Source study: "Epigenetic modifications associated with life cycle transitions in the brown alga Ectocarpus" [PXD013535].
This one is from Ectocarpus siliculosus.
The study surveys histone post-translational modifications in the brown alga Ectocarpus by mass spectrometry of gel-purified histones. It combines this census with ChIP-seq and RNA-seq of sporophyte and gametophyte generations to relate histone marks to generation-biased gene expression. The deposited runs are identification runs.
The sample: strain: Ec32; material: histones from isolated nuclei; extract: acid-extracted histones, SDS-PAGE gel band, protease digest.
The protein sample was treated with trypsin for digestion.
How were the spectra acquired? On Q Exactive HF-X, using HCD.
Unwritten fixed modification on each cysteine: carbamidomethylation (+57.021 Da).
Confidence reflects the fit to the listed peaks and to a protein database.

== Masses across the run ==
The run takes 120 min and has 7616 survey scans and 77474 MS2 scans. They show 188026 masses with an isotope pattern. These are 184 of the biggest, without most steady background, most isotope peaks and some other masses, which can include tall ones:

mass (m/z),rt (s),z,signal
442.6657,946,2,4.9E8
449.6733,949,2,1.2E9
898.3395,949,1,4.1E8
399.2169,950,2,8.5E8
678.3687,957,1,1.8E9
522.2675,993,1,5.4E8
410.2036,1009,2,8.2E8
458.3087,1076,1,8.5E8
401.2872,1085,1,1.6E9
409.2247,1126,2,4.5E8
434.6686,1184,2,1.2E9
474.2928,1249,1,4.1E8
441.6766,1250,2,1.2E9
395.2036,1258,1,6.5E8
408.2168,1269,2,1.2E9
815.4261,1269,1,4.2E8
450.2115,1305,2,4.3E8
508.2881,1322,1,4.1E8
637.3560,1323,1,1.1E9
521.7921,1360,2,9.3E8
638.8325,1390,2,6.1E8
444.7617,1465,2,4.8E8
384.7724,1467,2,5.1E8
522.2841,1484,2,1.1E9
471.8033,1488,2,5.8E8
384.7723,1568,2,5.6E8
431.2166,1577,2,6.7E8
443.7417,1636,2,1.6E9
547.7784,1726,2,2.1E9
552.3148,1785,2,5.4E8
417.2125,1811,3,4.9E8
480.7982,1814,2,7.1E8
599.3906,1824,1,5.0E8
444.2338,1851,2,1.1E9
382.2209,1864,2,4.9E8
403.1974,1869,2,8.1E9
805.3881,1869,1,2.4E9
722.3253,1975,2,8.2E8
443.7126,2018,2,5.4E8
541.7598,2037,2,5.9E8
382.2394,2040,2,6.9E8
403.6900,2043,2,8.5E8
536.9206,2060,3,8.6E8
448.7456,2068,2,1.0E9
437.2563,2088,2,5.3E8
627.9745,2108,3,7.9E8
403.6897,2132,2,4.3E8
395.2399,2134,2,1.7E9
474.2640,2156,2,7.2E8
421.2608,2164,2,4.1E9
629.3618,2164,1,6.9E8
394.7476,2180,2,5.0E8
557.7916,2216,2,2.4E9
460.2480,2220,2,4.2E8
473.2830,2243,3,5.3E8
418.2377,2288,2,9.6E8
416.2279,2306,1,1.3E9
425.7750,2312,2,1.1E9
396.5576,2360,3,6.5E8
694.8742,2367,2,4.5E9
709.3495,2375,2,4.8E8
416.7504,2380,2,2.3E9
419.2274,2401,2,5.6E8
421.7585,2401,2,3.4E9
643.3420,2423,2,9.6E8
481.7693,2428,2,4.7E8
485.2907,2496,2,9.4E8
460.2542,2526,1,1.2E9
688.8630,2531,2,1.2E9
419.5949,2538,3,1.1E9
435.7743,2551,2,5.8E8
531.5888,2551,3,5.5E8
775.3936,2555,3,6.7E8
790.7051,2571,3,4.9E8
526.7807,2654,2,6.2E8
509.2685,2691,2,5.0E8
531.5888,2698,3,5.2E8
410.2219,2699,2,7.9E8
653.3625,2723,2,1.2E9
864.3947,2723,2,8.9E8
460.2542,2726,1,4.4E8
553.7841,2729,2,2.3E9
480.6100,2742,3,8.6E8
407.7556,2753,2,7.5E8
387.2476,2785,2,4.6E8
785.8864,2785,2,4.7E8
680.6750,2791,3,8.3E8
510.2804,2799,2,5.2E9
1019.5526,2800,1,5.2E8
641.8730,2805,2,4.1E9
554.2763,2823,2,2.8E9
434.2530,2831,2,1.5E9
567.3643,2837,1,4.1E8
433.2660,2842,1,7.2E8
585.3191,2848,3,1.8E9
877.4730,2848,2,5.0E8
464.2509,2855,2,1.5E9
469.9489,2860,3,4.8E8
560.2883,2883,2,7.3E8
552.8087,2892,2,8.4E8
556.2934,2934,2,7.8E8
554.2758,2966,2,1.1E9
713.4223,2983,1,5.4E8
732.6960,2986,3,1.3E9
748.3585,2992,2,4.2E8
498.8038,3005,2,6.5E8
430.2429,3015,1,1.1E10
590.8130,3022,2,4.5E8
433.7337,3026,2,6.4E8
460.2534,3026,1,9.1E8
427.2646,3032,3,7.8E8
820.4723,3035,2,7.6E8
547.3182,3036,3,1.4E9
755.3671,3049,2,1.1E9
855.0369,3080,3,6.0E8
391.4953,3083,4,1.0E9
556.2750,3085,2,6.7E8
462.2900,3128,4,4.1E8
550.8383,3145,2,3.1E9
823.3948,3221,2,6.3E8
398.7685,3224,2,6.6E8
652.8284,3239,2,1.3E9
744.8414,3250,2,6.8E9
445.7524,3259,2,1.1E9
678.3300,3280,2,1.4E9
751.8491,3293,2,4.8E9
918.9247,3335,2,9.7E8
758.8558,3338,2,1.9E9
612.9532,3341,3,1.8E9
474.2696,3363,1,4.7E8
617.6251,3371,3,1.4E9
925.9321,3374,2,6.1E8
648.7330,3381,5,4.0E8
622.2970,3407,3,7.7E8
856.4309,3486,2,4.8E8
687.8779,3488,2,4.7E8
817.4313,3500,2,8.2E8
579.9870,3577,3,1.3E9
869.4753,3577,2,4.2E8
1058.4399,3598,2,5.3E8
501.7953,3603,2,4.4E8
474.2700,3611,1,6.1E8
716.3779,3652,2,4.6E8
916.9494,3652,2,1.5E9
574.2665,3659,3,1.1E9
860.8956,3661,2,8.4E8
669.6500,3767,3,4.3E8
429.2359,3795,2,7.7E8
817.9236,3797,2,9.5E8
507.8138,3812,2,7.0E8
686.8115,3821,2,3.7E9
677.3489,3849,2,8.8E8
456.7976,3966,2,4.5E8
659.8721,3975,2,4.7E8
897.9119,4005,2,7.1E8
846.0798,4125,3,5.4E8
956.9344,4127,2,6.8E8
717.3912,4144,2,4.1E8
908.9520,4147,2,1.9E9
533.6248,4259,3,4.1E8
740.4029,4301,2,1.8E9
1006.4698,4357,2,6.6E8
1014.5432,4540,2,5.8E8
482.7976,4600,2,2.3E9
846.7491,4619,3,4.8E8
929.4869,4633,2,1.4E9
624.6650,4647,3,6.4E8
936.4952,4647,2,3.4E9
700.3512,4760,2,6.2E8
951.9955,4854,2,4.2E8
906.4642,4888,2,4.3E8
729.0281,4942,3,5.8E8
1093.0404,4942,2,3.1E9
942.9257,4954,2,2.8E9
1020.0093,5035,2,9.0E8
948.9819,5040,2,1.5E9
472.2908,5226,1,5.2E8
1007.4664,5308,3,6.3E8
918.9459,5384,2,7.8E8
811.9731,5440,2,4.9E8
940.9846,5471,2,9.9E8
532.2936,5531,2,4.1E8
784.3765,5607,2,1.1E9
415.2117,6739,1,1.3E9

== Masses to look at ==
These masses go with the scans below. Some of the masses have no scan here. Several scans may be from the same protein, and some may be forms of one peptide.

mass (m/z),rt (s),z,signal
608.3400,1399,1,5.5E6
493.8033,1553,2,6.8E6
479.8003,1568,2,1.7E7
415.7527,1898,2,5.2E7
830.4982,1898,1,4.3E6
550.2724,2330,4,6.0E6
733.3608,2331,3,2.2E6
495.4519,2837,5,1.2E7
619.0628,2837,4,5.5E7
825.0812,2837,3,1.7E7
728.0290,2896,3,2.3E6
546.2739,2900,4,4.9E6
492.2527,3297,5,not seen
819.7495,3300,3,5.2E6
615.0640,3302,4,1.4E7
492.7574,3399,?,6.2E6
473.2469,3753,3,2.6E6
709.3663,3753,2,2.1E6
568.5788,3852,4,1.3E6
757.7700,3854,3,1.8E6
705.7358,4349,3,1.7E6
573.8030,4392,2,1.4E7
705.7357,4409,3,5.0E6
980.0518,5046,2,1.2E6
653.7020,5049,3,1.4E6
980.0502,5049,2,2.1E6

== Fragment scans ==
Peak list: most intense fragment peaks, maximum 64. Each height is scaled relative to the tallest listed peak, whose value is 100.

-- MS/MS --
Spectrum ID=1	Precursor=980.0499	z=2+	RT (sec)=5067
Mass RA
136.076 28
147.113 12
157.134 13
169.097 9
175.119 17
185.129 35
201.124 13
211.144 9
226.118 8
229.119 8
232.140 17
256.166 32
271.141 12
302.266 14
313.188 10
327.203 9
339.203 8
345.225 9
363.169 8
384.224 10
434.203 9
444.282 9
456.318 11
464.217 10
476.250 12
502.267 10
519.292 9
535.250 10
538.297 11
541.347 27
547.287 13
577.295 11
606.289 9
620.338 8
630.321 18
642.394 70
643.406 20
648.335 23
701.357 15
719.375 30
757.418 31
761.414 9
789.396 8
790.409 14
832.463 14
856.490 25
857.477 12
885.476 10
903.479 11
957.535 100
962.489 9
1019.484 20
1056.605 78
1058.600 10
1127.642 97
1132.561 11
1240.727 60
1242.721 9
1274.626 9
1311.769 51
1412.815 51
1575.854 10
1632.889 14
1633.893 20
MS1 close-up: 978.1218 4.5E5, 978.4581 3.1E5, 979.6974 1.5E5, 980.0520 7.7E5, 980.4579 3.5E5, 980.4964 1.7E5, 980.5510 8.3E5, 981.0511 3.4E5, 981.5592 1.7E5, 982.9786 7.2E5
Peak identities:
- 136.076: imm. Y
- 157.134: a2
- 175.119: y1
- 185.129: b2
- 201.124: int VT
- 232.140: y2
- 256.166: b3
- 313.188: int LAAG
- 327.203: b4
- 345.225: y3
- 363.169: int AAGY
- 384.224: b5
- 519.292: a6
- 541.347: y5
- 547.287: b6
- 620.338: a7
- 630.321: b7-H2O
- 642.394: y6
- 648.335: b7
- 701.357: b8-H2O
- 719.375: b8
- 757.418: y7
- 832.463: b9
- 856.490: y8
- 885.476: b10-H2O
- 957.535: y9
- 1056.605: y10
- 1127.642: y11
- 1240.727: y12
- 1311.769: y13
- 1412.815: y14
- 1632.889: y16
- 1633.893: y16 13C
Peptide: ALAAGYTALAVTVDTPVLGR
Match probability: 99%
Close rivals: none
Source protein: Glycolate Oxidase (GOX, D8LDI6)

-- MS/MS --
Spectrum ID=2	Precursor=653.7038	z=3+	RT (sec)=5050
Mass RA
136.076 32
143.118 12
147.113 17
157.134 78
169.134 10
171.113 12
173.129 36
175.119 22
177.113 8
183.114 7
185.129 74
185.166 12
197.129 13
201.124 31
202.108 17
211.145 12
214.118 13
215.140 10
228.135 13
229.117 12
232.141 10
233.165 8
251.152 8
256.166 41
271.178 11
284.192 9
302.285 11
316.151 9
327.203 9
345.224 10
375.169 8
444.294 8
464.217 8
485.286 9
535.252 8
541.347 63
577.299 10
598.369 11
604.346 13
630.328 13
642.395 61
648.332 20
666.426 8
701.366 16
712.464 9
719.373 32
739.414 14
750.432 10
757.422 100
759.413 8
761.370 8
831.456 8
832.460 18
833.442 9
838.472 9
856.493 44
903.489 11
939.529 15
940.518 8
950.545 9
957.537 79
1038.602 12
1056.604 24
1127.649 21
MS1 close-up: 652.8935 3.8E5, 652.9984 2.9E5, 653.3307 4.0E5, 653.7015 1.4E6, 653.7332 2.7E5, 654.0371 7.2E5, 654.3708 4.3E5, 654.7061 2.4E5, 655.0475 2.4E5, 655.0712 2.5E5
The same neutral mass as scan 1, at another charge and at about the same time. Shared peaks include scan 1's y3, y5, y6, y7, y8, y9, y10 and y11.
Peak identities:
- 136.076: imm. Y
- 143.118: int AV-CO
- 157.134: a2
- 169.134: int PV-CO
- 171.113: int AV
- 173.129: int VT-CO
- 175.119: y1
- 183.114: int VT-H2O
- 185.129: b2
- 197.129: int PV
- 201.124: int VT
- 232.141: y2
- 256.166: b3
- 271.178: y5^2
- 316.151: int TVD
- 327.203: b4
- 345.224: y3
- 444.294: y4
- 541.347: y5
- 630.328: b7-H2O
- 642.395: y6
- 648.332: b7
- 701.366: b8-H2O
- 719.373: b8
- 739.414: y7-H2O
- 757.422: y7
- 832.460: b9
- 838.472: y8-H2O
- 856.493: y8
- 903.489: b10
- 939.529: y9-H2O
- 940.518: y9-NH3
- 957.537: y9
- 1038.602: y10-H2O
- 1056.604: y10
- 1127.649: y11
Peptide: ALAAGYTALAVTVDTPVLGR
Match probability: 99%
Close rivals: none
Source protein: Glycolate Oxidase (GOX, D8LDI6)

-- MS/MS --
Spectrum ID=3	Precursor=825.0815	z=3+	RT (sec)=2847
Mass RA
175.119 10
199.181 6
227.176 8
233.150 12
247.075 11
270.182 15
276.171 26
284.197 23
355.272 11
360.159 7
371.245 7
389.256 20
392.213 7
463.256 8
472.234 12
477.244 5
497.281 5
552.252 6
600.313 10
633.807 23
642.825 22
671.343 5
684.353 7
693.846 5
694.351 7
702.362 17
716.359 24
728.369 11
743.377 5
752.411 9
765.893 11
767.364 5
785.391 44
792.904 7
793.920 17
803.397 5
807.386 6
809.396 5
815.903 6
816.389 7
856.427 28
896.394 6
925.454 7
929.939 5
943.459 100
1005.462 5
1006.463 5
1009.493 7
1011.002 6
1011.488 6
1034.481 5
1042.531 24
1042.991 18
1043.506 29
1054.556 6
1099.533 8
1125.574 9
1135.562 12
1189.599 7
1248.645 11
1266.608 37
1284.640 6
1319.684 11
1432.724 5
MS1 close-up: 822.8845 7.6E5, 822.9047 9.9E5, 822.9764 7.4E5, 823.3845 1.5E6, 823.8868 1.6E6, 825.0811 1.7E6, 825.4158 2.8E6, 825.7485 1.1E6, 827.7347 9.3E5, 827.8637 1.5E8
Peak identities:
- 276.171: b2
- 371.245: b3-H2O
- 389.256: b3
- 392.213: y4
- 463.256: y5
- 472.234: y11^2
- 477.244: int LPEH
- 600.313: y6
- 642.825: b11^2
- 671.343: y7
- 716.359: b12^2
- 728.369: y8
- 752.411: b6
- 765.893: b13^2
- 785.391: y9
- 856.427: y10
- 925.454: y11-H2O
- 929.939: y19^2
- 943.459: y11
- 1011.002: y21-CH4SO^2
- 1034.481: y21-NH3^2
- 1042.531: y12
- 1042.991: y21^2
- 1099.533: y22^2
- 1189.599: y13
- 1284.640: b11
Peptide: FKLPEHLTM(ox)GNFVSAGGAHASGTK
Match probability: 99%
Close rivals: none
Source protein: Glycolate Oxidase (GOX, D8LDI6)

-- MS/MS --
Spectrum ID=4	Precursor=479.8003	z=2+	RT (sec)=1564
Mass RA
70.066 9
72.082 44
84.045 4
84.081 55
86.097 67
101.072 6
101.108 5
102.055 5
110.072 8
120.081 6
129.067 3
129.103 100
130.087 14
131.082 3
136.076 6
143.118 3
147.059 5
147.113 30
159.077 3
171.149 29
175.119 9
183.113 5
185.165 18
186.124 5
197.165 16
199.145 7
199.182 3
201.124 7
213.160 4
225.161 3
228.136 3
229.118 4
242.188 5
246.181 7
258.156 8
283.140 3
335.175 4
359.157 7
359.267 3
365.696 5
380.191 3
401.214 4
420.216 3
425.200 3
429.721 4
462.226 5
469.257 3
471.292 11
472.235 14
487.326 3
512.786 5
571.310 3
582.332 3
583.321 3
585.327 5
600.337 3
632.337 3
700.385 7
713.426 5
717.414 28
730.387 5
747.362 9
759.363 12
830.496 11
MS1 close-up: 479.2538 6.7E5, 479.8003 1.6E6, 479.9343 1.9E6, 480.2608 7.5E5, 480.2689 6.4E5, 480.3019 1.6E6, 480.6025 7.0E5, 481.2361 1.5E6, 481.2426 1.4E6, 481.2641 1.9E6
Peak identities:
- 72.082: imm. V
- 84.045: imm. E-H2O
- 84.081: imm. K-NH3
- 86.097: imm. L/I
- 101.072: imm. Q
- 101.108: a1
- 102.055: imm. E
- 129.103: y1-H2O
- 130.087: y1-NH3
- 147.113: y1
- 225.161: b2-NH3
- 242.188: b2
- 246.181: y2
- 359.157: int TEQ
- 359.267: y3
- 471.292: parent-NH3^2
- 487.326: y4
- 582.332: b5-H2O
- 600.337: b5
- 700.385: y6-NH3
- 713.426: b6
- 717.414: y6
- 830.496: y7
Peptide: KITEQLVK
Match probability: 99%
Close rivals: none
Source protein: Glycolate Oxidase (GOX, D8LDI6)

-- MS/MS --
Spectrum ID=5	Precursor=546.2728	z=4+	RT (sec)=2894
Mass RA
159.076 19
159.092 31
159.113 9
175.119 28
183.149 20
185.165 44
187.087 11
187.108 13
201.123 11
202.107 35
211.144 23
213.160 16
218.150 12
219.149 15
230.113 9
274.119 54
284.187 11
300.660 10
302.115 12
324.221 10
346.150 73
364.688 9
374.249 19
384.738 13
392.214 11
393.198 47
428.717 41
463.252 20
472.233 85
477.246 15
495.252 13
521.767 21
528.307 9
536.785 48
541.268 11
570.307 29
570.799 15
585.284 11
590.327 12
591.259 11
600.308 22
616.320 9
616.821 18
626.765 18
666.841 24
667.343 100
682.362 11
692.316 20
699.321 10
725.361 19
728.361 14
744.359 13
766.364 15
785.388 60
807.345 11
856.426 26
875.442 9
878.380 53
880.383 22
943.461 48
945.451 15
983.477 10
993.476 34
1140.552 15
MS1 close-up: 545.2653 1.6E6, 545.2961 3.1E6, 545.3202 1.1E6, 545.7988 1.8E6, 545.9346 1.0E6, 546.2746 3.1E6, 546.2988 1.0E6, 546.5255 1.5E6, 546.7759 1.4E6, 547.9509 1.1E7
Relative to scan 3, the neutral mass is about 291.16 Da lighter. Shared peaks include scan 3's y4, y5, y6, y8, y9, y10, y11 and y11^2. Moved by the same mass: scan 3's b11 to 993.476 (b9 here).
Peak identities:
- 183.149: a2
- 211.144: b2
- 300.660: y6^2
- 364.688: y8^2
- 392.214: y4
- 393.198: y9^2
- 428.717: y10^2
- 463.252: y5
- 472.233: y11^2
- 477.246: b4
- 521.767: y12^2
- 590.327: b5
- 600.308: y6
- 728.361: y8
- 785.388: y9
- 856.426: y10
- 943.461: y11
- 993.476: b9
- 1140.552: b10
Peptide: LPEHLTMGNFVSAGGAHASGTK
Match probability: 99%
Close rivals: none
Source protein: Glycolate Oxidase (GOX, D8LDI6)

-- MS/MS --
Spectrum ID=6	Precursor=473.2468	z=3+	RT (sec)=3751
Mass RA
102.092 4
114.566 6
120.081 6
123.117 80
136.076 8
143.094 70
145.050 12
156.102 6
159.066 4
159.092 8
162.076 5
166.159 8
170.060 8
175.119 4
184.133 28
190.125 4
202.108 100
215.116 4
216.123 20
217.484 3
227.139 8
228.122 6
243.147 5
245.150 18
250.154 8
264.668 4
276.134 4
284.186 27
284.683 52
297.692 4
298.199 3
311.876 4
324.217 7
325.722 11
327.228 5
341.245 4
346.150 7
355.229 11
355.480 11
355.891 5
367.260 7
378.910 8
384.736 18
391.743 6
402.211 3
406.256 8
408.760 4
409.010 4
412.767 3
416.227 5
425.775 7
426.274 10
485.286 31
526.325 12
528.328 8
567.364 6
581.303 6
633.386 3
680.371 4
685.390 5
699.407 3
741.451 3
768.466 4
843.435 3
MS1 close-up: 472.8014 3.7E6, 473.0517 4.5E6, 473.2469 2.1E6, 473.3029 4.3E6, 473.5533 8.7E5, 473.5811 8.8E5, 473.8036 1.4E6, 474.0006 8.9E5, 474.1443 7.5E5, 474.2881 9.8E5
Peak identities:
- 120.081: imm. F
- 136.076: imm. Y
- 159.092: imm. W
- 175.119: y1
- 581.303: y4
- 680.371: y5
- 843.435: y6
Peptide: WFQLYVYKDR
Match probability: 90%
Close rivals: none
Source protein: Glycolate Oxidase (GOX, D8LDI6)

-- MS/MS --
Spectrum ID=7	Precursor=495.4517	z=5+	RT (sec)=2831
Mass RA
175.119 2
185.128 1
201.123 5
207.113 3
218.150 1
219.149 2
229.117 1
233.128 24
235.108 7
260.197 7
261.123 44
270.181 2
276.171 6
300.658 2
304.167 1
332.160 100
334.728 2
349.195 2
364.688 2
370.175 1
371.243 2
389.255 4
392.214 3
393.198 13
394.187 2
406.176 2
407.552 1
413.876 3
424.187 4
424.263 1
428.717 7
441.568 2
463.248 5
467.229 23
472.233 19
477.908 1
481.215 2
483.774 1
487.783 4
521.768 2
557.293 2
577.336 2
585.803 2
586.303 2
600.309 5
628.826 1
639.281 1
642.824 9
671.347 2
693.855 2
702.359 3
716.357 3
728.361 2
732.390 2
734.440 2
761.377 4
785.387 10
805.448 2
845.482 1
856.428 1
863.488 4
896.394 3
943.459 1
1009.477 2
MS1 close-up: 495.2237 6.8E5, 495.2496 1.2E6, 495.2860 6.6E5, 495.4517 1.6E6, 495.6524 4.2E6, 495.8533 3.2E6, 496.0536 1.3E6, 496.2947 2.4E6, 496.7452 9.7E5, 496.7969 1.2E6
The same neutral mass as scan 3, in a different charge state and at about the same time. Shared peaks include scan 3's y4, y5, y6, y7, y9, y10, y11 and y11^2.
Peak identities:
- 276.171: b2
- 300.658: y6^2
- 364.688: y8^2
- 371.243: b3-H2O
- 389.255: b3
- 392.214: y4
- 393.198: y9^2
- 428.717: y10^2
- 463.248: y5
- 472.233: y11^2
- 477.908: b12^3
- 483.774: b8^2
- 521.768: y12^2
- 557.293: b9^2
- 585.803: b10^2
- 586.303: b10^2 13C
- 600.309: y6
- 642.824: b11^2
- 671.347: y7
- 716.357: b12^2
- 785.387: y9
- 856.428: y10
- 943.459: y11
Peptide: FKLPEHLTM(ox)GNFVSAGGAHASGTK
Match probability: 99%
Close rivals: none
Source protein: Glycolate Oxidase (GOX, D8LDI6)

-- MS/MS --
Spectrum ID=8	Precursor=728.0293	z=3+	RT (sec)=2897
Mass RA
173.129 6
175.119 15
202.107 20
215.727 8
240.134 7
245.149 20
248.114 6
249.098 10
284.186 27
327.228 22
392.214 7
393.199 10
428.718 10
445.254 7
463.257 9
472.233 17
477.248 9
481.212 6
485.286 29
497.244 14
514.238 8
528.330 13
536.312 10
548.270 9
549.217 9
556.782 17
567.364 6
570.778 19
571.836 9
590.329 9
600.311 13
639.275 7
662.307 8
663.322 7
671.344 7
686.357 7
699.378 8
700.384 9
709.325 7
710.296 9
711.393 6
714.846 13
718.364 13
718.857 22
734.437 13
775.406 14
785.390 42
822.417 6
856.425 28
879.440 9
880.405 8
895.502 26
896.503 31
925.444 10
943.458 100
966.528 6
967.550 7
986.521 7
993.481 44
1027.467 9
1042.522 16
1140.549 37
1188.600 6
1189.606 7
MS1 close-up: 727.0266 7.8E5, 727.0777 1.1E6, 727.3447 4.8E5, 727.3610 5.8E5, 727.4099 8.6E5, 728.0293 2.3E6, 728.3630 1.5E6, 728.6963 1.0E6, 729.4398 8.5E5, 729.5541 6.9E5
Same neutral mass as scan 5, in a different charge state and at about the same time. Shared peaks include that scan's y5, y6, y9, y9^2, y10, y10^2, y11 and y11^2.
Peak identities:
- 392.214: y4
- 393.199: y9^2
- 428.718: y10^2
- 463.257: y5
- 472.233: y11^2
- 477.248: b4
- 497.244: b9^2
- 570.778: b10^2
- 590.329: b5
- 600.311: y6
- 671.344: y7
- 718.857: b14-H2O^2
- 785.390: y9
- 822.417: b7
- 856.425: y10
- 879.440: b8
- 925.444: y11-H2O
- 943.458: y11
- 993.481: b9
- 1042.522: y12
- 1140.549: b10
- 1189.606: y13
Peptide: LPEHLTMGNFVSAGGAHASGTK
Match probability: 99%
Close rivals: none
Source protein: Glycolate Oxidase (GOX, D8LDI6)

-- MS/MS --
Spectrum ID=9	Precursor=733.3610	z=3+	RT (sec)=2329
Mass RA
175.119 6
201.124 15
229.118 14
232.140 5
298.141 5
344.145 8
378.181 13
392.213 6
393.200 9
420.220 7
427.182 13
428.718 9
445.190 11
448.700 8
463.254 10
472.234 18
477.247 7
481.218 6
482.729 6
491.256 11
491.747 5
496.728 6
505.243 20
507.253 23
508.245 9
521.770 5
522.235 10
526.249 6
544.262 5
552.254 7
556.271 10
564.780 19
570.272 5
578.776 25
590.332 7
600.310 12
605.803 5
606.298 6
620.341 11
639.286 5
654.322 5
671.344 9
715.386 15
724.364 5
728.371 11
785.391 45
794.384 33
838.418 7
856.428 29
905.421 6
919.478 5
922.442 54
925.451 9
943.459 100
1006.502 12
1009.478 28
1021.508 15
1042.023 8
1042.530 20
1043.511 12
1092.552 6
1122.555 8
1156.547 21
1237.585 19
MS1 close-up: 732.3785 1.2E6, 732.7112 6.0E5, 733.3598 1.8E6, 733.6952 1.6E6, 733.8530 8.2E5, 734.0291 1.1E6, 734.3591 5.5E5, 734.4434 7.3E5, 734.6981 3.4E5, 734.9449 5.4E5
Relative to scan 8, this peptide measures about 16.00 Da heavier. Recurring here: that scan's y7, y9, y9^2, y10, y10^2, y11, y11^2 and y12. Shifted by that mass, divided by the ion's charge: that scan's b7 to 838.418, b9 to 1009.478, b9^2 to 505.243, b10 to 1156.547, b10^2 to 578.776.
Peak identities:
- 392.213: y4
- 393.200: y9^2
- 428.718: y10^2
- 463.254: y5
- 472.234: y11^2
- 477.247: b4
- 496.728: b9-NH3^2
- 505.243: b9^2
- 521.770: y12^2
- 578.776: b10^2
- 590.332: b5
- 600.310: y6
- 654.322: y7-NH3
- 671.344: y7
- 728.371: y8
- 785.391: y9
- 838.418: b7
- 856.428: y10
- 925.451: y11-H2O
- 943.459: y11
- 1009.478: b9
- 1042.530: y12
- 1092.552: b10-CH4SO
- 1156.547: b10
Peptide: LPEHLTM(ox)GNFVSAGGAHASGTK
Match probability: 99%
Close rivals: none
Source protein: Glycolate Oxidase (GOX, D8LDI6)

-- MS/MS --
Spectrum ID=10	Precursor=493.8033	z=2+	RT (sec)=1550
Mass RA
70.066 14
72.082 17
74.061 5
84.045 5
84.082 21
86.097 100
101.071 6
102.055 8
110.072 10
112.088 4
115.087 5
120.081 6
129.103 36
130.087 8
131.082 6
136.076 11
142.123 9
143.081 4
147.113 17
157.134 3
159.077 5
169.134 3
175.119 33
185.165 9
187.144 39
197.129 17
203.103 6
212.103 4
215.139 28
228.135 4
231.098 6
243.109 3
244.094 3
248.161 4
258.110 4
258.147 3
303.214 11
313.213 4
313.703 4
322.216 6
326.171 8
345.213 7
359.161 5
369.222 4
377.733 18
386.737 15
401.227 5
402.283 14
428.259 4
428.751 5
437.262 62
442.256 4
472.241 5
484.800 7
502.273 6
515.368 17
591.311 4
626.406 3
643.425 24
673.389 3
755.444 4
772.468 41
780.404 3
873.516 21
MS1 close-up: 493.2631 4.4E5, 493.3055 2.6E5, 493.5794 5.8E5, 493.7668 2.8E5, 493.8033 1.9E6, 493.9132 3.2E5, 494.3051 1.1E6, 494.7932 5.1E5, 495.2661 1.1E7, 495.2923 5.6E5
Peak identities:
- 72.082: imm. V
- 74.061: imm. T
- 84.045: imm. E-H2O
- 84.082: imm. K-NH3
- 86.097: imm. L/I
- 101.071: imm. Q
- 102.055: imm. E
- 112.088: imm. R-NH3
- 175.119: y1
- 187.144: a2
- 197.129: b2-H2O
- 203.103: int TE-CO
- 215.139: b2
- 231.098: int TE
- 258.110: int EQ
- 303.214: y2
- 313.703: y5-NH3^2
- 322.216: y5^2
- 326.171: b3-H2O
- 377.733: y6-H2O^2
- 386.737: y6^2
- 402.283: y3
- 428.259: y7-H2O^2
- 428.751: y7-NH3^2
- 437.262: y7^2
- 472.241: b4
- 484.800: parent-H2O^2
- 515.368: y4
- 643.425: y5
- 755.444: y6-NH3
- 772.468: y6
- 873.516: y7
Peptide: ITEQLVKR
Match probability: 99%
Close rivals: none
Source protein: Glycolate Oxidase (GOX, D8LDI6)

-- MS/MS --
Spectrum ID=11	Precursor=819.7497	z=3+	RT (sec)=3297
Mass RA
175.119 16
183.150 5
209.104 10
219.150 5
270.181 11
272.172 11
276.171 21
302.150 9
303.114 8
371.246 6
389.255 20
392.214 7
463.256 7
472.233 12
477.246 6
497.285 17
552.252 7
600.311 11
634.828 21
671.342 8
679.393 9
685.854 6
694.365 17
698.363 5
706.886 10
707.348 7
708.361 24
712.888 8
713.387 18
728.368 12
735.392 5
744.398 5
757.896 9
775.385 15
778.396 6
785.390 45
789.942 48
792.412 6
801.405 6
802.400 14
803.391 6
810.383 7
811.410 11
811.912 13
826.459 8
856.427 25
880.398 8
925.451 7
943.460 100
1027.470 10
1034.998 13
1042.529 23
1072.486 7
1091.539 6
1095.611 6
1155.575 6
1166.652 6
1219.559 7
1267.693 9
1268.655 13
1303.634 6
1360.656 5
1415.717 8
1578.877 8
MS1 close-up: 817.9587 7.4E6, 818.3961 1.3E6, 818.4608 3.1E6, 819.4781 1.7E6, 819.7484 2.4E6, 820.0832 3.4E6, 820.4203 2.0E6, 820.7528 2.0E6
Against scan 7, this peptide measures about 15.99 Da lighter. Recurring here: that scan's y4, y5, y6, y7, y9, y10, y11 and y11^2. Moved by the same mass, divided by the ion's charge: scan 7's b11^2 to 634.828, b12^2 to 708.361.
Peak identities:
- 209.104: int AH
- 276.171: b2
- 303.114: int MGN
- 371.246: b3-H2O
- 389.255: b3
- 392.214: y4
- 463.256: y5
- 472.233: y11^2
- 477.246: int LPEH
- 600.311: y6
- 634.828: b11^2
- 671.342: y7
- 708.361: b12^2
- 728.368: y8
- 757.896: b13^2
- 785.390: y9
- 792.412: b14-H2O^2
- 801.405: b14^2
- 856.427: y10
- 925.451: y11-H2O
- 943.460: y11
- 1034.998: y21^2
- 1042.529: y12
- 1091.539: y22^2
- 1268.655: b11
- 1303.634: y14
- 1360.656: y15
- 1415.717: b12
Peptide: FKLPEHLTMGNFVSAGGAHASGTK
Match probability: 99%
Close rivals: none
Source protein: Glycolate Oxidase (GOX, D8LDI6)

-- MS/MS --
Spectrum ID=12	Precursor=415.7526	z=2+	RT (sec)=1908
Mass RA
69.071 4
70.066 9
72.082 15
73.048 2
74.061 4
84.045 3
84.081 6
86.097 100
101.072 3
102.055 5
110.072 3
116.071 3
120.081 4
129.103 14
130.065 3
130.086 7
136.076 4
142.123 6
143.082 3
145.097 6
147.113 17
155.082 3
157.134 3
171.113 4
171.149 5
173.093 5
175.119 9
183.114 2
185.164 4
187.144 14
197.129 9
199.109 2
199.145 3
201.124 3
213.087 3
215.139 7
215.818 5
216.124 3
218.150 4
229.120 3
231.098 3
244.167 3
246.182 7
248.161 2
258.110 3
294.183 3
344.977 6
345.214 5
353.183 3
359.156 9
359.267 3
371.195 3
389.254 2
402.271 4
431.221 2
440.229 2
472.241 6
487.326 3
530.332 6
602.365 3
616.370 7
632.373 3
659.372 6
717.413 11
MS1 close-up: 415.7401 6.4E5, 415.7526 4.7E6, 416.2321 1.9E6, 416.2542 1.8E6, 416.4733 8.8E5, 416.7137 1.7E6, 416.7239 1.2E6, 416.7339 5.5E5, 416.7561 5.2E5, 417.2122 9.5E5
Against scan 4, the neutral mass is about 128.10 Da lighter. Recurring here: that scan's y1, y2, y3, y4 and y6. Moved by the same mass: scan 4's b5 to 472.241 (b4 here).
Peak identities:
- 72.082: imm. V
- 74.061: imm. T
- 84.045: imm. E-H2O
- 84.081: imm. K-NH3
- 86.097: imm. L/I
- 101.072: imm. Q
- 102.055: imm. E
- 129.103: y1-H2O
- 130.086: y1-NH3
- 147.113: y1
- 187.144: a2
- 197.129: b2-H2O
- 213.087: int TE-H2O
- 215.139: b2
- 231.098: int TE
- 244.167: y4^2
- 246.182: y2
- 258.110: int EQ
- 353.183: int EQL-H2O
- 359.156: int TEQ
- 359.267: y3
- 371.195: int EQL
- 472.241: b4
- 487.326: y4
- 616.370: y5
- 717.413: y6
Peptide: ITEQLVK
Match probability: 90%
Close rivals: none
Source protein: Glycolate Oxidase (GOX, D8LDI6)

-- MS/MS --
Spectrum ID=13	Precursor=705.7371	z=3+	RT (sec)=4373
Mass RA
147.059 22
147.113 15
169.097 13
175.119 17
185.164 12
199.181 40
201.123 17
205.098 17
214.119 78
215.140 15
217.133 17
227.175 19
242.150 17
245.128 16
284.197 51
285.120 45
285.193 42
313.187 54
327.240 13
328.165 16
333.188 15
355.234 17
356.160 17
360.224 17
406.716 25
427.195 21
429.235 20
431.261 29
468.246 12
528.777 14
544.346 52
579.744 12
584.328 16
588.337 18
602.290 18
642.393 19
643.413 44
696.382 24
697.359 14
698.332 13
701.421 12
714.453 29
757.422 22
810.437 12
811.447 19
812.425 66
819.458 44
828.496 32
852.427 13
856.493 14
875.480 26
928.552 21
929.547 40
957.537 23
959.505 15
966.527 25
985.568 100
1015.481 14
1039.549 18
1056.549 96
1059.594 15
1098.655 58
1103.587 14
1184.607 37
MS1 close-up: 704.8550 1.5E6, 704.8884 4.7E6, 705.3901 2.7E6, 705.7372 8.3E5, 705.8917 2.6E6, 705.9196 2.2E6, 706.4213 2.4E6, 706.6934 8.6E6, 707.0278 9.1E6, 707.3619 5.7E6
Relative to scan 2, this peptide measures about 156.10 Da heavier. Recurring here: that scan's y1, y6, y7, y8 and y9. Shifted by that mass: scan 2's b8 to 875.480 (b9 here), b10 to 1059.594 (b11 here).
Peak identities:
- 175.119: y1
- 313.187: y6-NH3^2
- 429.235: b9-H2O^2
- 642.393: y6
- 757.422: y7
- 856.493: y8
- 875.480: b9
- 957.537: y9
- 1059.594: b11
Peptide: RALAAGYTALAVTVDTPVLGR
Match probability: 90%
Close rivals: none
Source protein: Glycolate Oxidase (GOX, D8LDI6)
Likely also present: AAAVIGGGLLGLEAAK (2+, m/z 705.92): y1 147.113, b3 214.119, y6 588.337, y7 701.421, y10 928.552, y11 985.568, y12 1098.655

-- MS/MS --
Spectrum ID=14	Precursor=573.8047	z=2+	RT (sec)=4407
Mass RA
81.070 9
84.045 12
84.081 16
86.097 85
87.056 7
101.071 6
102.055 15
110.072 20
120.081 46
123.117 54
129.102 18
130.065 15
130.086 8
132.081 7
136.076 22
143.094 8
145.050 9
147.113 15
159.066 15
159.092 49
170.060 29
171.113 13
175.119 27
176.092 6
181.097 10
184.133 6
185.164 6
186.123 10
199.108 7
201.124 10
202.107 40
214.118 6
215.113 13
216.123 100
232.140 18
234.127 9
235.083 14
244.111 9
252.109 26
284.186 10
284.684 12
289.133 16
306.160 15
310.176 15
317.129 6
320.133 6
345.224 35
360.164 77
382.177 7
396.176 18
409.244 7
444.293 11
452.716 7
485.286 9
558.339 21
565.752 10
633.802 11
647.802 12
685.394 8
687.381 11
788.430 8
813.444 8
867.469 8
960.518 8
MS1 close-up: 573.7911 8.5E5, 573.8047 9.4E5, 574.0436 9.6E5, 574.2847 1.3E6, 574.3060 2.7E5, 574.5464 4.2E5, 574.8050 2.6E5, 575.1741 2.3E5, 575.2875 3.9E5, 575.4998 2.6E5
Peak identities:
- 84.045: imm. Q-NH3
- 84.081: imm. K-NH3
- 86.097: imm. L/I
- 101.071: imm. Q
- 120.081: imm. F
- 129.102: y1-H2O
- 130.086: y1-NH3
- 136.076: imm. Y
- 147.113: y1
- 159.092: imm. W
- 306.160: a2
- 310.176: y2
- 409.244: y3
- 685.394: y5
- 813.444: y6
- 960.518: y7
Peptide: WFQLYVYK
Match probability: 99%
Close rivals: none
Source protein: Glycolate Oxidase (GOX, D8LDI6)

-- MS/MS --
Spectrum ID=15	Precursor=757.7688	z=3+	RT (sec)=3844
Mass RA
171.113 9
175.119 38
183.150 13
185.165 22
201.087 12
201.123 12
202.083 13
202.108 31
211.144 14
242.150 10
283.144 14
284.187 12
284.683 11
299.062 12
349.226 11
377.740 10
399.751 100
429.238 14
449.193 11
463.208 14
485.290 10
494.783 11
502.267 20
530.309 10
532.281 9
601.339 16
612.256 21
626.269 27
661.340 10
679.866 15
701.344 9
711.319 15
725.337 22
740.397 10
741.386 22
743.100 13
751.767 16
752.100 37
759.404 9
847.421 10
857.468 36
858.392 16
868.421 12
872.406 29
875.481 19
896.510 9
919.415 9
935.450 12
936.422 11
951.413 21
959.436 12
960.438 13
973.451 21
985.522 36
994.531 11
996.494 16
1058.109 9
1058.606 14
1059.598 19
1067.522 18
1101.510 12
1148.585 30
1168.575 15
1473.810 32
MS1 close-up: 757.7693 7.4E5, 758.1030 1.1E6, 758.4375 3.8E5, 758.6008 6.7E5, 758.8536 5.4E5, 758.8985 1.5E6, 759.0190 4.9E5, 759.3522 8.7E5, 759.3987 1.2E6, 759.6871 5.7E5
Relative to scan 13, the neutral mass is about 156.10 Da heavier. Shared peaks include scan 13's b9, b11 and y1.
Peak identities:
- 175.119: y1
- 349.226: y6^2
- 399.751: y7^2
- 429.238: b9-H2O^2
- 494.783: b10^2
- 530.309: b11^2
- 751.767: parent-H2O^3
- 752.100: parent-NH3^3
- 857.468: b9-H2O
- 875.481: b9
- 1058.109: y21^2
- 1058.606: y21^2 13C
- 1059.598: b11
- 1473.810: b15
Peptide: RALAAGYTALAVTVDTPVLGRR
Match probability: 90%
Close rivals: none
Source protein: Glycolate Oxidase (GOX, D8LDI6)

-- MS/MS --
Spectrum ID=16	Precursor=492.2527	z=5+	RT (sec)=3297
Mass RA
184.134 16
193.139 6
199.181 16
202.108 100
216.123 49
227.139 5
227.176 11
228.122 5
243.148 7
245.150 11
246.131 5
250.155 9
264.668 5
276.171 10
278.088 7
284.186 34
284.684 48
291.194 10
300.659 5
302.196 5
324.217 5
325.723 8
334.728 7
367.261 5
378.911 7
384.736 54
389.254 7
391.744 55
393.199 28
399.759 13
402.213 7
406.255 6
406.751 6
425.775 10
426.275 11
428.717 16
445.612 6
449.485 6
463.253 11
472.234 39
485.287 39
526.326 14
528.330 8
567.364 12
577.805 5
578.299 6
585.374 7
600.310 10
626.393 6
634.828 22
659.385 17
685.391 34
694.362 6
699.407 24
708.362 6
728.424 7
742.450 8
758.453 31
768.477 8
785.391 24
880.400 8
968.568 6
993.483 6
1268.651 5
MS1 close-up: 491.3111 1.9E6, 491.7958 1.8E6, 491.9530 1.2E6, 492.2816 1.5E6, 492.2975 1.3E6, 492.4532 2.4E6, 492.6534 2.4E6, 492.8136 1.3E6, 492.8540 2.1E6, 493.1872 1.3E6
The same neutral mass as scan 11, in a different charge state and at about the same time. The peaks in common include scan 11's b3, b11, b11^2, b12^2, y5, y6, y9 and y11^2.
Peak identities:
- 276.171: b2
- 300.659: y6^2
- 389.254: b3
- 393.199: y9^2
- 428.717: y10^2
- 463.253: y5
- 472.234: y11^2
- 577.805: b10^2
- 600.310: y6
- 634.828: b11^2
- 708.362: b12^2
- 785.391: y9
- 1268.651: b11
Peptide: FKLPEHLTMGNFVSAGGAHASGTK
Match probability: 90%
Close rivals: none
Source protein: Glycolate Oxidase (GOX, D8LDI6)

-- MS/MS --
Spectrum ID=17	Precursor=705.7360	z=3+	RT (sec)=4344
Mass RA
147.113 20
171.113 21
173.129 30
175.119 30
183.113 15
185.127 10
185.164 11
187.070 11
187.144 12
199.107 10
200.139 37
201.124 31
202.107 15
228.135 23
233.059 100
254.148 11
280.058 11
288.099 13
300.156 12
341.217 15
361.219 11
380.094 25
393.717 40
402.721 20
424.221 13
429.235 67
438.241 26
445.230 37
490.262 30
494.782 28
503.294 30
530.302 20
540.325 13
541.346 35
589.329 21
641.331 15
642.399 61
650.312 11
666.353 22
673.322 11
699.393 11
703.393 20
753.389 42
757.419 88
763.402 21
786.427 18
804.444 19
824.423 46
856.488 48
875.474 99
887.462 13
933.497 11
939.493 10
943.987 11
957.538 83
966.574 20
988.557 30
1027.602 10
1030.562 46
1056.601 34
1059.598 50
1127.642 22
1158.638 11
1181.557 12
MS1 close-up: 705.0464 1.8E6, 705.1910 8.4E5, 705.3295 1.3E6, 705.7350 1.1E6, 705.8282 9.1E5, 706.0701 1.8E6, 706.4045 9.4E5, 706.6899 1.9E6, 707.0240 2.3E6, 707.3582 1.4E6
Same precursor as scan 13 and at about the same time. Recurring here: scan 13's b9, b11, y1, y6, y7, y8 and y9.
Peak identities:
- 171.113: int AV
- 173.129: int VT-CO
- 175.119: y1
- 183.113: int VT-H2O
- 185.127: int AL
- 199.107: int TP
- 201.124: int VT
- 393.717: b8-H2O^2
- 402.721: b8^2
- 429.235: b9-H2O^2
- 438.241: b9^2
- 494.782: b10^2
- 530.302: b11^2
- 540.325: b6
- 541.346: y5
- 642.399: y6
- 703.393: b7
- 757.419: y7
- 786.427: b8-H2O
- 804.444: b8
- 856.488: y8
- 875.474: b9
- 957.538: y9
- 988.557: b10
- 1056.601: y10
- 1059.598: b11
- 1127.642: y11
Peptide: RALAAGYTALAVTVDTPVLGR
Match probability: 99%
Close rivals: none
Source protein: Glycolate Oxidase (GOX, D8LDI6)
Likely also present: YKDGVM(ox)LAADTLASYGSLAR (3+, m/z 706.69): y5 503.294, y6 666.353, y7 753.389, y8 824.423, b11 1181.557

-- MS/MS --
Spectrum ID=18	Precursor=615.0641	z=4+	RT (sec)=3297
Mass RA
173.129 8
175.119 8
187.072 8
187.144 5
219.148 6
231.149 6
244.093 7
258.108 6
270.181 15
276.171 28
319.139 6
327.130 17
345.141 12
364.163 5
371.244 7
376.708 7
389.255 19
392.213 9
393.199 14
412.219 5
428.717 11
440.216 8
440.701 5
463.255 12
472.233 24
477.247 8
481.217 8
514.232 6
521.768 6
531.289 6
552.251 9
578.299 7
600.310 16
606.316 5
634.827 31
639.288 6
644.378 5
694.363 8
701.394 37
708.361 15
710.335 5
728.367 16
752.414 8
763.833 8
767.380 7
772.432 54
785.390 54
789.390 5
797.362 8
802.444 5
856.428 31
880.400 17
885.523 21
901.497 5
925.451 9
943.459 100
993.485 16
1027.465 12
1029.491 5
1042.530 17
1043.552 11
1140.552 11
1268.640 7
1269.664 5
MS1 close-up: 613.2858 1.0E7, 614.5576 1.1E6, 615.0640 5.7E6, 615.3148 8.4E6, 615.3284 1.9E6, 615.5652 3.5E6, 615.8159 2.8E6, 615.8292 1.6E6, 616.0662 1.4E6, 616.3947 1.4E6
Same neutral mass as scan 11, at another charge and at about the same time. Shared peaks include that scan's y5, y6, y8, y9, y10, y11, y11^2 and y12.
Peak identities:
- 276.171: b2
- 319.139: int GNF
- 364.163: int PEH
- 371.244: b3-H2O
- 376.708: b6^2
- 389.255: b3
- 392.213: y4
- 393.199: y9^2
- 428.717: y10^2
- 463.255: y5
- 472.233: y11^2
- 477.247: int LPEH
- 521.768: y12^2
- 578.299: y23^4
- 600.310: y6
- 634.827: b11^2
- 708.361: b12^2
- 728.367: y8
- 752.414: b6
- 767.380: y9-H2O
- 785.390: y9
- 856.428: y10
- 925.451: y11-H2O
- 943.459: y11
- 1042.530: y12
- 1268.640: b11
Peptide: FKLPEHLTMGNFVSAGGAHASGTK
Match probability: 99%
Close rivals: none
Source protein: Glycolate Oxidase (GOX, D8LDI6)
Likely also present: DAGTIAGLQVER (2+, m/z 615.33): y1 175.119, b2 187.072, b3 244.093, b4 345.141, y4 531.289, y6 701.394, y7 772.432

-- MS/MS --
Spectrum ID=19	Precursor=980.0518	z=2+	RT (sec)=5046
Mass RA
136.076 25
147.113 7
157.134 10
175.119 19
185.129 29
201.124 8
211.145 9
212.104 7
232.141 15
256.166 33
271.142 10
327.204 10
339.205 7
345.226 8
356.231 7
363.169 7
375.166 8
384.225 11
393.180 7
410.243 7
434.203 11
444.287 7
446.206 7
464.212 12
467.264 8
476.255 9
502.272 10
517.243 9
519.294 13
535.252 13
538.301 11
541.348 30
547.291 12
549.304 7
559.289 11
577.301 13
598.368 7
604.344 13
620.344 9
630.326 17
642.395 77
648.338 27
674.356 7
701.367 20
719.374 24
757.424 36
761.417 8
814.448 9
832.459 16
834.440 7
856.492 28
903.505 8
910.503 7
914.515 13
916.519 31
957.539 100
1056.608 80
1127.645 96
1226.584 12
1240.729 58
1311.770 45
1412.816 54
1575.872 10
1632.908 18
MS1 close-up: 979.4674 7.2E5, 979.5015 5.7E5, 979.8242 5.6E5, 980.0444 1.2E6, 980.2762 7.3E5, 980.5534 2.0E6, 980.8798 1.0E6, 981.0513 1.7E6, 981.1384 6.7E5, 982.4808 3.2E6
Same neutral mass as scan 2, in a different charge state and at about the same time. The peaks in common include scan 2's y3, y5, y6, y7, y8, y9, y10 and y11.
Peak identities:
- 136.076: imm. Y
- 157.134: a2
- 175.119: y1
- 185.129: b2
- 201.124: int VT
- 232.141: y2
- 256.166: b3
- 327.204: b4
- 345.226: y3
- 356.231: a5
- 363.169: int AAGY
- 384.225: b5
- 393.180: int AGYT
- 519.294: a6
- 541.348: y5
- 547.291: b6
- 620.344: a7
- 630.326: b7-H2O
- 642.395: y6
- 648.338: b7
- 701.367: b8-H2O
- 719.374: b8
- 757.424: y7
- 814.448: b9-H2O
- 832.459: b9
- 856.492: y8
- 903.505: b10
- 957.539: y9
- 1056.608: y10
- 1127.645: y11
- 1240.729: y12
- 1311.770: y13
- 1412.816: y14
- 1575.872: y15
- 1632.908: y16
Peptide: ALAAGYTALAVTVDTPVLGR
Match probability: 99%
Close rivals: none
Source protein: Glycolate Oxidase (GOX, D8LDI6)

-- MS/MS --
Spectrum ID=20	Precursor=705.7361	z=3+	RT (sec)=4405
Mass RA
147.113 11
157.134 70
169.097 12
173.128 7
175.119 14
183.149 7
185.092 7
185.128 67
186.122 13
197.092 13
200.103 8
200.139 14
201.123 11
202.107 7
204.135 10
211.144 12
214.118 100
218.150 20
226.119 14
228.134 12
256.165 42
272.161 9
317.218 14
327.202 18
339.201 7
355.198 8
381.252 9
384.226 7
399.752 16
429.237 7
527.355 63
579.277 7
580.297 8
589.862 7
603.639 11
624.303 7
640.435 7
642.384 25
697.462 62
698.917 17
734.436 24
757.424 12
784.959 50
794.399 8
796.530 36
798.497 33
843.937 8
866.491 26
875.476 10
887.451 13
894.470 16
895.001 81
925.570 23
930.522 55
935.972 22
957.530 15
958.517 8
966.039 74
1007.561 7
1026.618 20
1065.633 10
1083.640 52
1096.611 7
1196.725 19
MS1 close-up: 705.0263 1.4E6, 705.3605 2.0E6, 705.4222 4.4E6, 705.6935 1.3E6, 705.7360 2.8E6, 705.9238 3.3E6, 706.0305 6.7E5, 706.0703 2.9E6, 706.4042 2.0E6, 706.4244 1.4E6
Compared with scan 2, this peptide measures about 156.10 Da heavier. Recurring here: that scan's b2, b3, b4 and y1. Moved by the same mass: that scan's y6 to 798.497 (y7 here).
Peak identities:
- 157.134: a2
- 173.128: int VT-CO
- 175.119: y1
- 185.128: b2
- 200.103: int AAG
- 201.123: int VT
- 256.165: b3
- 272.161: int AVT
- 327.202: b4
- 384.226: b5
- 399.752: y7^2
- 698.917: y13^2
- 734.436: y14^2
- 784.959: y15^2
- 798.497: y7
- 866.491: y16^2
- 895.001: y17^2
- 930.522: y18^2
- 957.530: y19-NH3^2
- 966.039: y19^2
- 1096.611: y10-NH3
Peptide: ALAAGYTALAVTVDTPVLGRR
Match probability: 99%
Close rivals: none
Source protein: Glycolate Oxidase (GOX, D8LDI6)
Likely also present: VNLGTEVGLPLVAK (2+, m/z 705.42): y1 147.113, b2 214.118, y2 218.150, y3 317.218, y5 527.355, y6 640.435, y7 697.462, y8 796.530, y9 925.570, y10 1026.618, y11 1083.640, y12 1196.725

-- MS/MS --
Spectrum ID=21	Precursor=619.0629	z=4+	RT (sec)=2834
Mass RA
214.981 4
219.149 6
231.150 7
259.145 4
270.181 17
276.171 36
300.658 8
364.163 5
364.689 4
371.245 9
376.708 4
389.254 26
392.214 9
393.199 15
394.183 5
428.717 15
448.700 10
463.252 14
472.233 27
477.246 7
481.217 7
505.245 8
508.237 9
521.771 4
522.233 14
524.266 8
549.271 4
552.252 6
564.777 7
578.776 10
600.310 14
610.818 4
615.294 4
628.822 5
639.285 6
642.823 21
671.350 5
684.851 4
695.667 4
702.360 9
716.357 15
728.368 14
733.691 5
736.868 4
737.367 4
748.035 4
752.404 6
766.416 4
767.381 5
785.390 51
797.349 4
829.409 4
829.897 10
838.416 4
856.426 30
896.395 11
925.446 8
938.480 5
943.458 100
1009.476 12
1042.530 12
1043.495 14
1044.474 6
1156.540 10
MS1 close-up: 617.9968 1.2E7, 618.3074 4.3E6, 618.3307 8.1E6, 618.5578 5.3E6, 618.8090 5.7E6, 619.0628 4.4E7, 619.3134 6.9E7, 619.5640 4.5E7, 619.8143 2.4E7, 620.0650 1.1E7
Same neutral mass as scan 3, at another charge and at about the same time. The peaks in common include scan 3's y6, y7, y8, y9, y10, y11, y11^2 and y12.
Peak identities:
- 259.145: b2-NH3
- 276.171: b2
- 300.658: y6^2
- 364.163: int PEH
- 364.689: y8^2
- 371.245: b3-H2O
- 376.708: b6^2
- 389.254: b3
- 392.214: y4
- 393.199: y9^2
- 428.717: y10^2
- 463.252: y5
- 472.233: y11^2
- 477.246: int LPEH
- 521.771: y12^2
- 600.310: y6
- 642.823: b11^2
- 671.350: y7
- 695.667: y21^3
- 716.357: b12^2
- 728.368: y8
- 752.404: b6
- 767.381: y9-H2O
- 785.390: y9
- 838.416: y10-H2O
- 856.426: y10
- 925.446: y11-H2O
- 943.458: y11
- 1042.530: y12
Peptide: FKLPEHLTM(ox)GNFVSAGGAHASGTK
Match probability: 99%
Close rivals: none
Source protein: Glycolate Oxidase (GOX, D8LDI6)

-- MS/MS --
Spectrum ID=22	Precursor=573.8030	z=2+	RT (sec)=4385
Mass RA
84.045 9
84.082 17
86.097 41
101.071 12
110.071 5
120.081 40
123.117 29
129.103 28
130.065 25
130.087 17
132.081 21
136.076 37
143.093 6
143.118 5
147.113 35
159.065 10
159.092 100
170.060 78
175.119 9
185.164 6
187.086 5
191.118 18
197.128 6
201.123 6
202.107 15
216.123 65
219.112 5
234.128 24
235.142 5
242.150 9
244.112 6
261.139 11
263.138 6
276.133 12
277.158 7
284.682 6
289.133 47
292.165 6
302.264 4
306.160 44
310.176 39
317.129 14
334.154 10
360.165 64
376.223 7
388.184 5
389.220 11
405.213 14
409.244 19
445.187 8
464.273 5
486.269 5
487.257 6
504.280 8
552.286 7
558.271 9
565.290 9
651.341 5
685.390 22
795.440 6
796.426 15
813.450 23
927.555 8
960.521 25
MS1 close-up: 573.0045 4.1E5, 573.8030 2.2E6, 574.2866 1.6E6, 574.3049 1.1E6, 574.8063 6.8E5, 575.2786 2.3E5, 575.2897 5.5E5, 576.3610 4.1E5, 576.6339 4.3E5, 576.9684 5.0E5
The same precursor as scan 14 and at about the same time. The peaks in common include scan 14's y1, y2, y3, y5, y6 and y7.
Peak identities:
- 84.045: imm. Q-NH3
- 84.082: imm. K-NH3
- 86.097: imm. L/I
- 101.071: imm. Q
- 120.081: imm. F
- 129.103: y1-H2O
- 130.087: y1-NH3
- 136.076: imm. Y
- 147.113: y1
- 159.092: imm. W
- 235.142: int YV-CO
- 242.150: int QL
- 263.138: int YV
- 276.133: int FQ
- 292.165: y2-H2O
- 306.160: a2
- 310.176: y2
- 334.154: b2
- 376.223: int LYV
- 389.220: int FQL
- 405.213: int QLY
- 409.244: y3
- 445.187: b3-NH3
- 504.280: int QLYV
- 558.271: b4-NH3
- 565.290: parent-NH3^2
- 685.390: y5
- 796.426: y6-NH3
- 813.450: y6
- 960.521: y7
Peptide: WFQLYVYK
Match probability: 99%
Close rivals: none
Source protein: Glycolate Oxidase (GOX, D8LDI6)

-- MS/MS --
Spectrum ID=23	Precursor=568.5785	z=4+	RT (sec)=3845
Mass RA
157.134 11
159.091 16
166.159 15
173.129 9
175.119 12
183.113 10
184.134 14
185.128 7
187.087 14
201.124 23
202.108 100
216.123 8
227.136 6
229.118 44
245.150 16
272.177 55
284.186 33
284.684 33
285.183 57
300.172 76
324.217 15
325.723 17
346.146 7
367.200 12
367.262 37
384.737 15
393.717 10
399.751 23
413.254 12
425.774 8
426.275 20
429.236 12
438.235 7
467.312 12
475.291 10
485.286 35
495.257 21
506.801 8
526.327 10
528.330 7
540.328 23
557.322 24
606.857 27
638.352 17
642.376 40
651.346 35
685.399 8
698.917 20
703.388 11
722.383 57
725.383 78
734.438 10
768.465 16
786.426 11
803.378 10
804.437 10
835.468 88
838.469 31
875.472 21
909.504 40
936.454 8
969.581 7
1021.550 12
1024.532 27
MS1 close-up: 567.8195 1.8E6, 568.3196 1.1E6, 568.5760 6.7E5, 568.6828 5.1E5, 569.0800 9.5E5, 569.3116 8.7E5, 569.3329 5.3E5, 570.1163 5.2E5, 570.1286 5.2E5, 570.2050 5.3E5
Same neutral mass as scan 15, at another charge and at about the same time. The peaks in common include scan 15's b9, y1 and y7^2.
Peak identities:
- 175.119: y1
- 393.717: b8-H2O^2
- 399.751: y7^2
- 429.236: b9-H2O^2
- 506.801: y9^2
- 540.328: b6
- 557.322: y10^2
- 606.857: y11^2
- 642.376: y12^2
- 698.917: y13^2
- 703.388: b7
- 734.438: y14^2
- 786.426: b8-H2O
- 804.437: b8
- 875.472: b9
Peptide: RALAAGYTALAVTVDTPVLGRR
Match probability: 90%
Close rivals: none
Source protein: Glycolate Oxidase (GOX, D8LDI6)

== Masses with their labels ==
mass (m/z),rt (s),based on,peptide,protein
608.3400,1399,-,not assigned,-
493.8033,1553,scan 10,ITEQLVKR,GOX
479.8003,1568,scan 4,KITEQLVK,GOX
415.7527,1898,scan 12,ITEQLVK,GOX
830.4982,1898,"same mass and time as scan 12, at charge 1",ITEQLVK,GOX
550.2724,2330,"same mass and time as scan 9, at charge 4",LPEHLTM(ox)GNFVSAGGAHASGTK,GOX
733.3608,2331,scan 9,LPEHLTM(ox)GNFVSAGGAHASGTK,GOX
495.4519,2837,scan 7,FKLPEHLTM(ox)GNFVSAGGAHASGTK,GOX
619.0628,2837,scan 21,FKLPEHLTM(ox)GNFVSAGGAHASGTK,GOX
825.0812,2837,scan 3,FKLPEHLTM(ox)GNFVSAGGAHASGTK,GOX
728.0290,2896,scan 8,LPEHLTMGNFVSAGGAHASGTK,GOX
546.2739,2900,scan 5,LPEHLTMGNFVSAGGAHASGTK,GOX
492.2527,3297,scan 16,FKLPEHLTMGNFVSAGGAHASGTK,GOX
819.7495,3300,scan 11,FKLPEHLTMGNFVSAGGAHASGTK,GOX
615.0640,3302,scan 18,FKLPEHLTMGNFVSAGGAHASGTK,GOX
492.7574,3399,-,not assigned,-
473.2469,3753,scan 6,WFQLYVYKDR,GOX
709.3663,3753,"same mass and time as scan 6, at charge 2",WFQLYVYKDR,GOX
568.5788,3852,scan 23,RALAAGYTALAVTVDTPVLGRR,GOX
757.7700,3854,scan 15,RALAAGYTALAVTVDTPVLGRR,GOX
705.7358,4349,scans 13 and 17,RALAAGYTALAVTVDTPVLGR,GOX
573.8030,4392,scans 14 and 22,WFQLYVYK,GOX
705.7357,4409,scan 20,ALAAGYTALAVTVDTPVLGRR,GOX
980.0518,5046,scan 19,ALAAGYTALAVTVDTPVLGR,GOX
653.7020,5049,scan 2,ALAAGYTALAVTVDTPVLGR,GOX
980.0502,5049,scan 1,ALAAGYTALAVTVDTPVLGR,GOX

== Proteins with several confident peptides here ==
- Scans 1, 2, 3, 4, 5, 6, 7, 8, 9, 10, 11, 12, 13, 14, 15, 16, 17, 18, 19, 20, 21, 22 and 23: 11 peptides of Glycolate Oxidase (GOX, D8LDI6). These scans cover residues 150-189 and 197-220 of its 394 residues.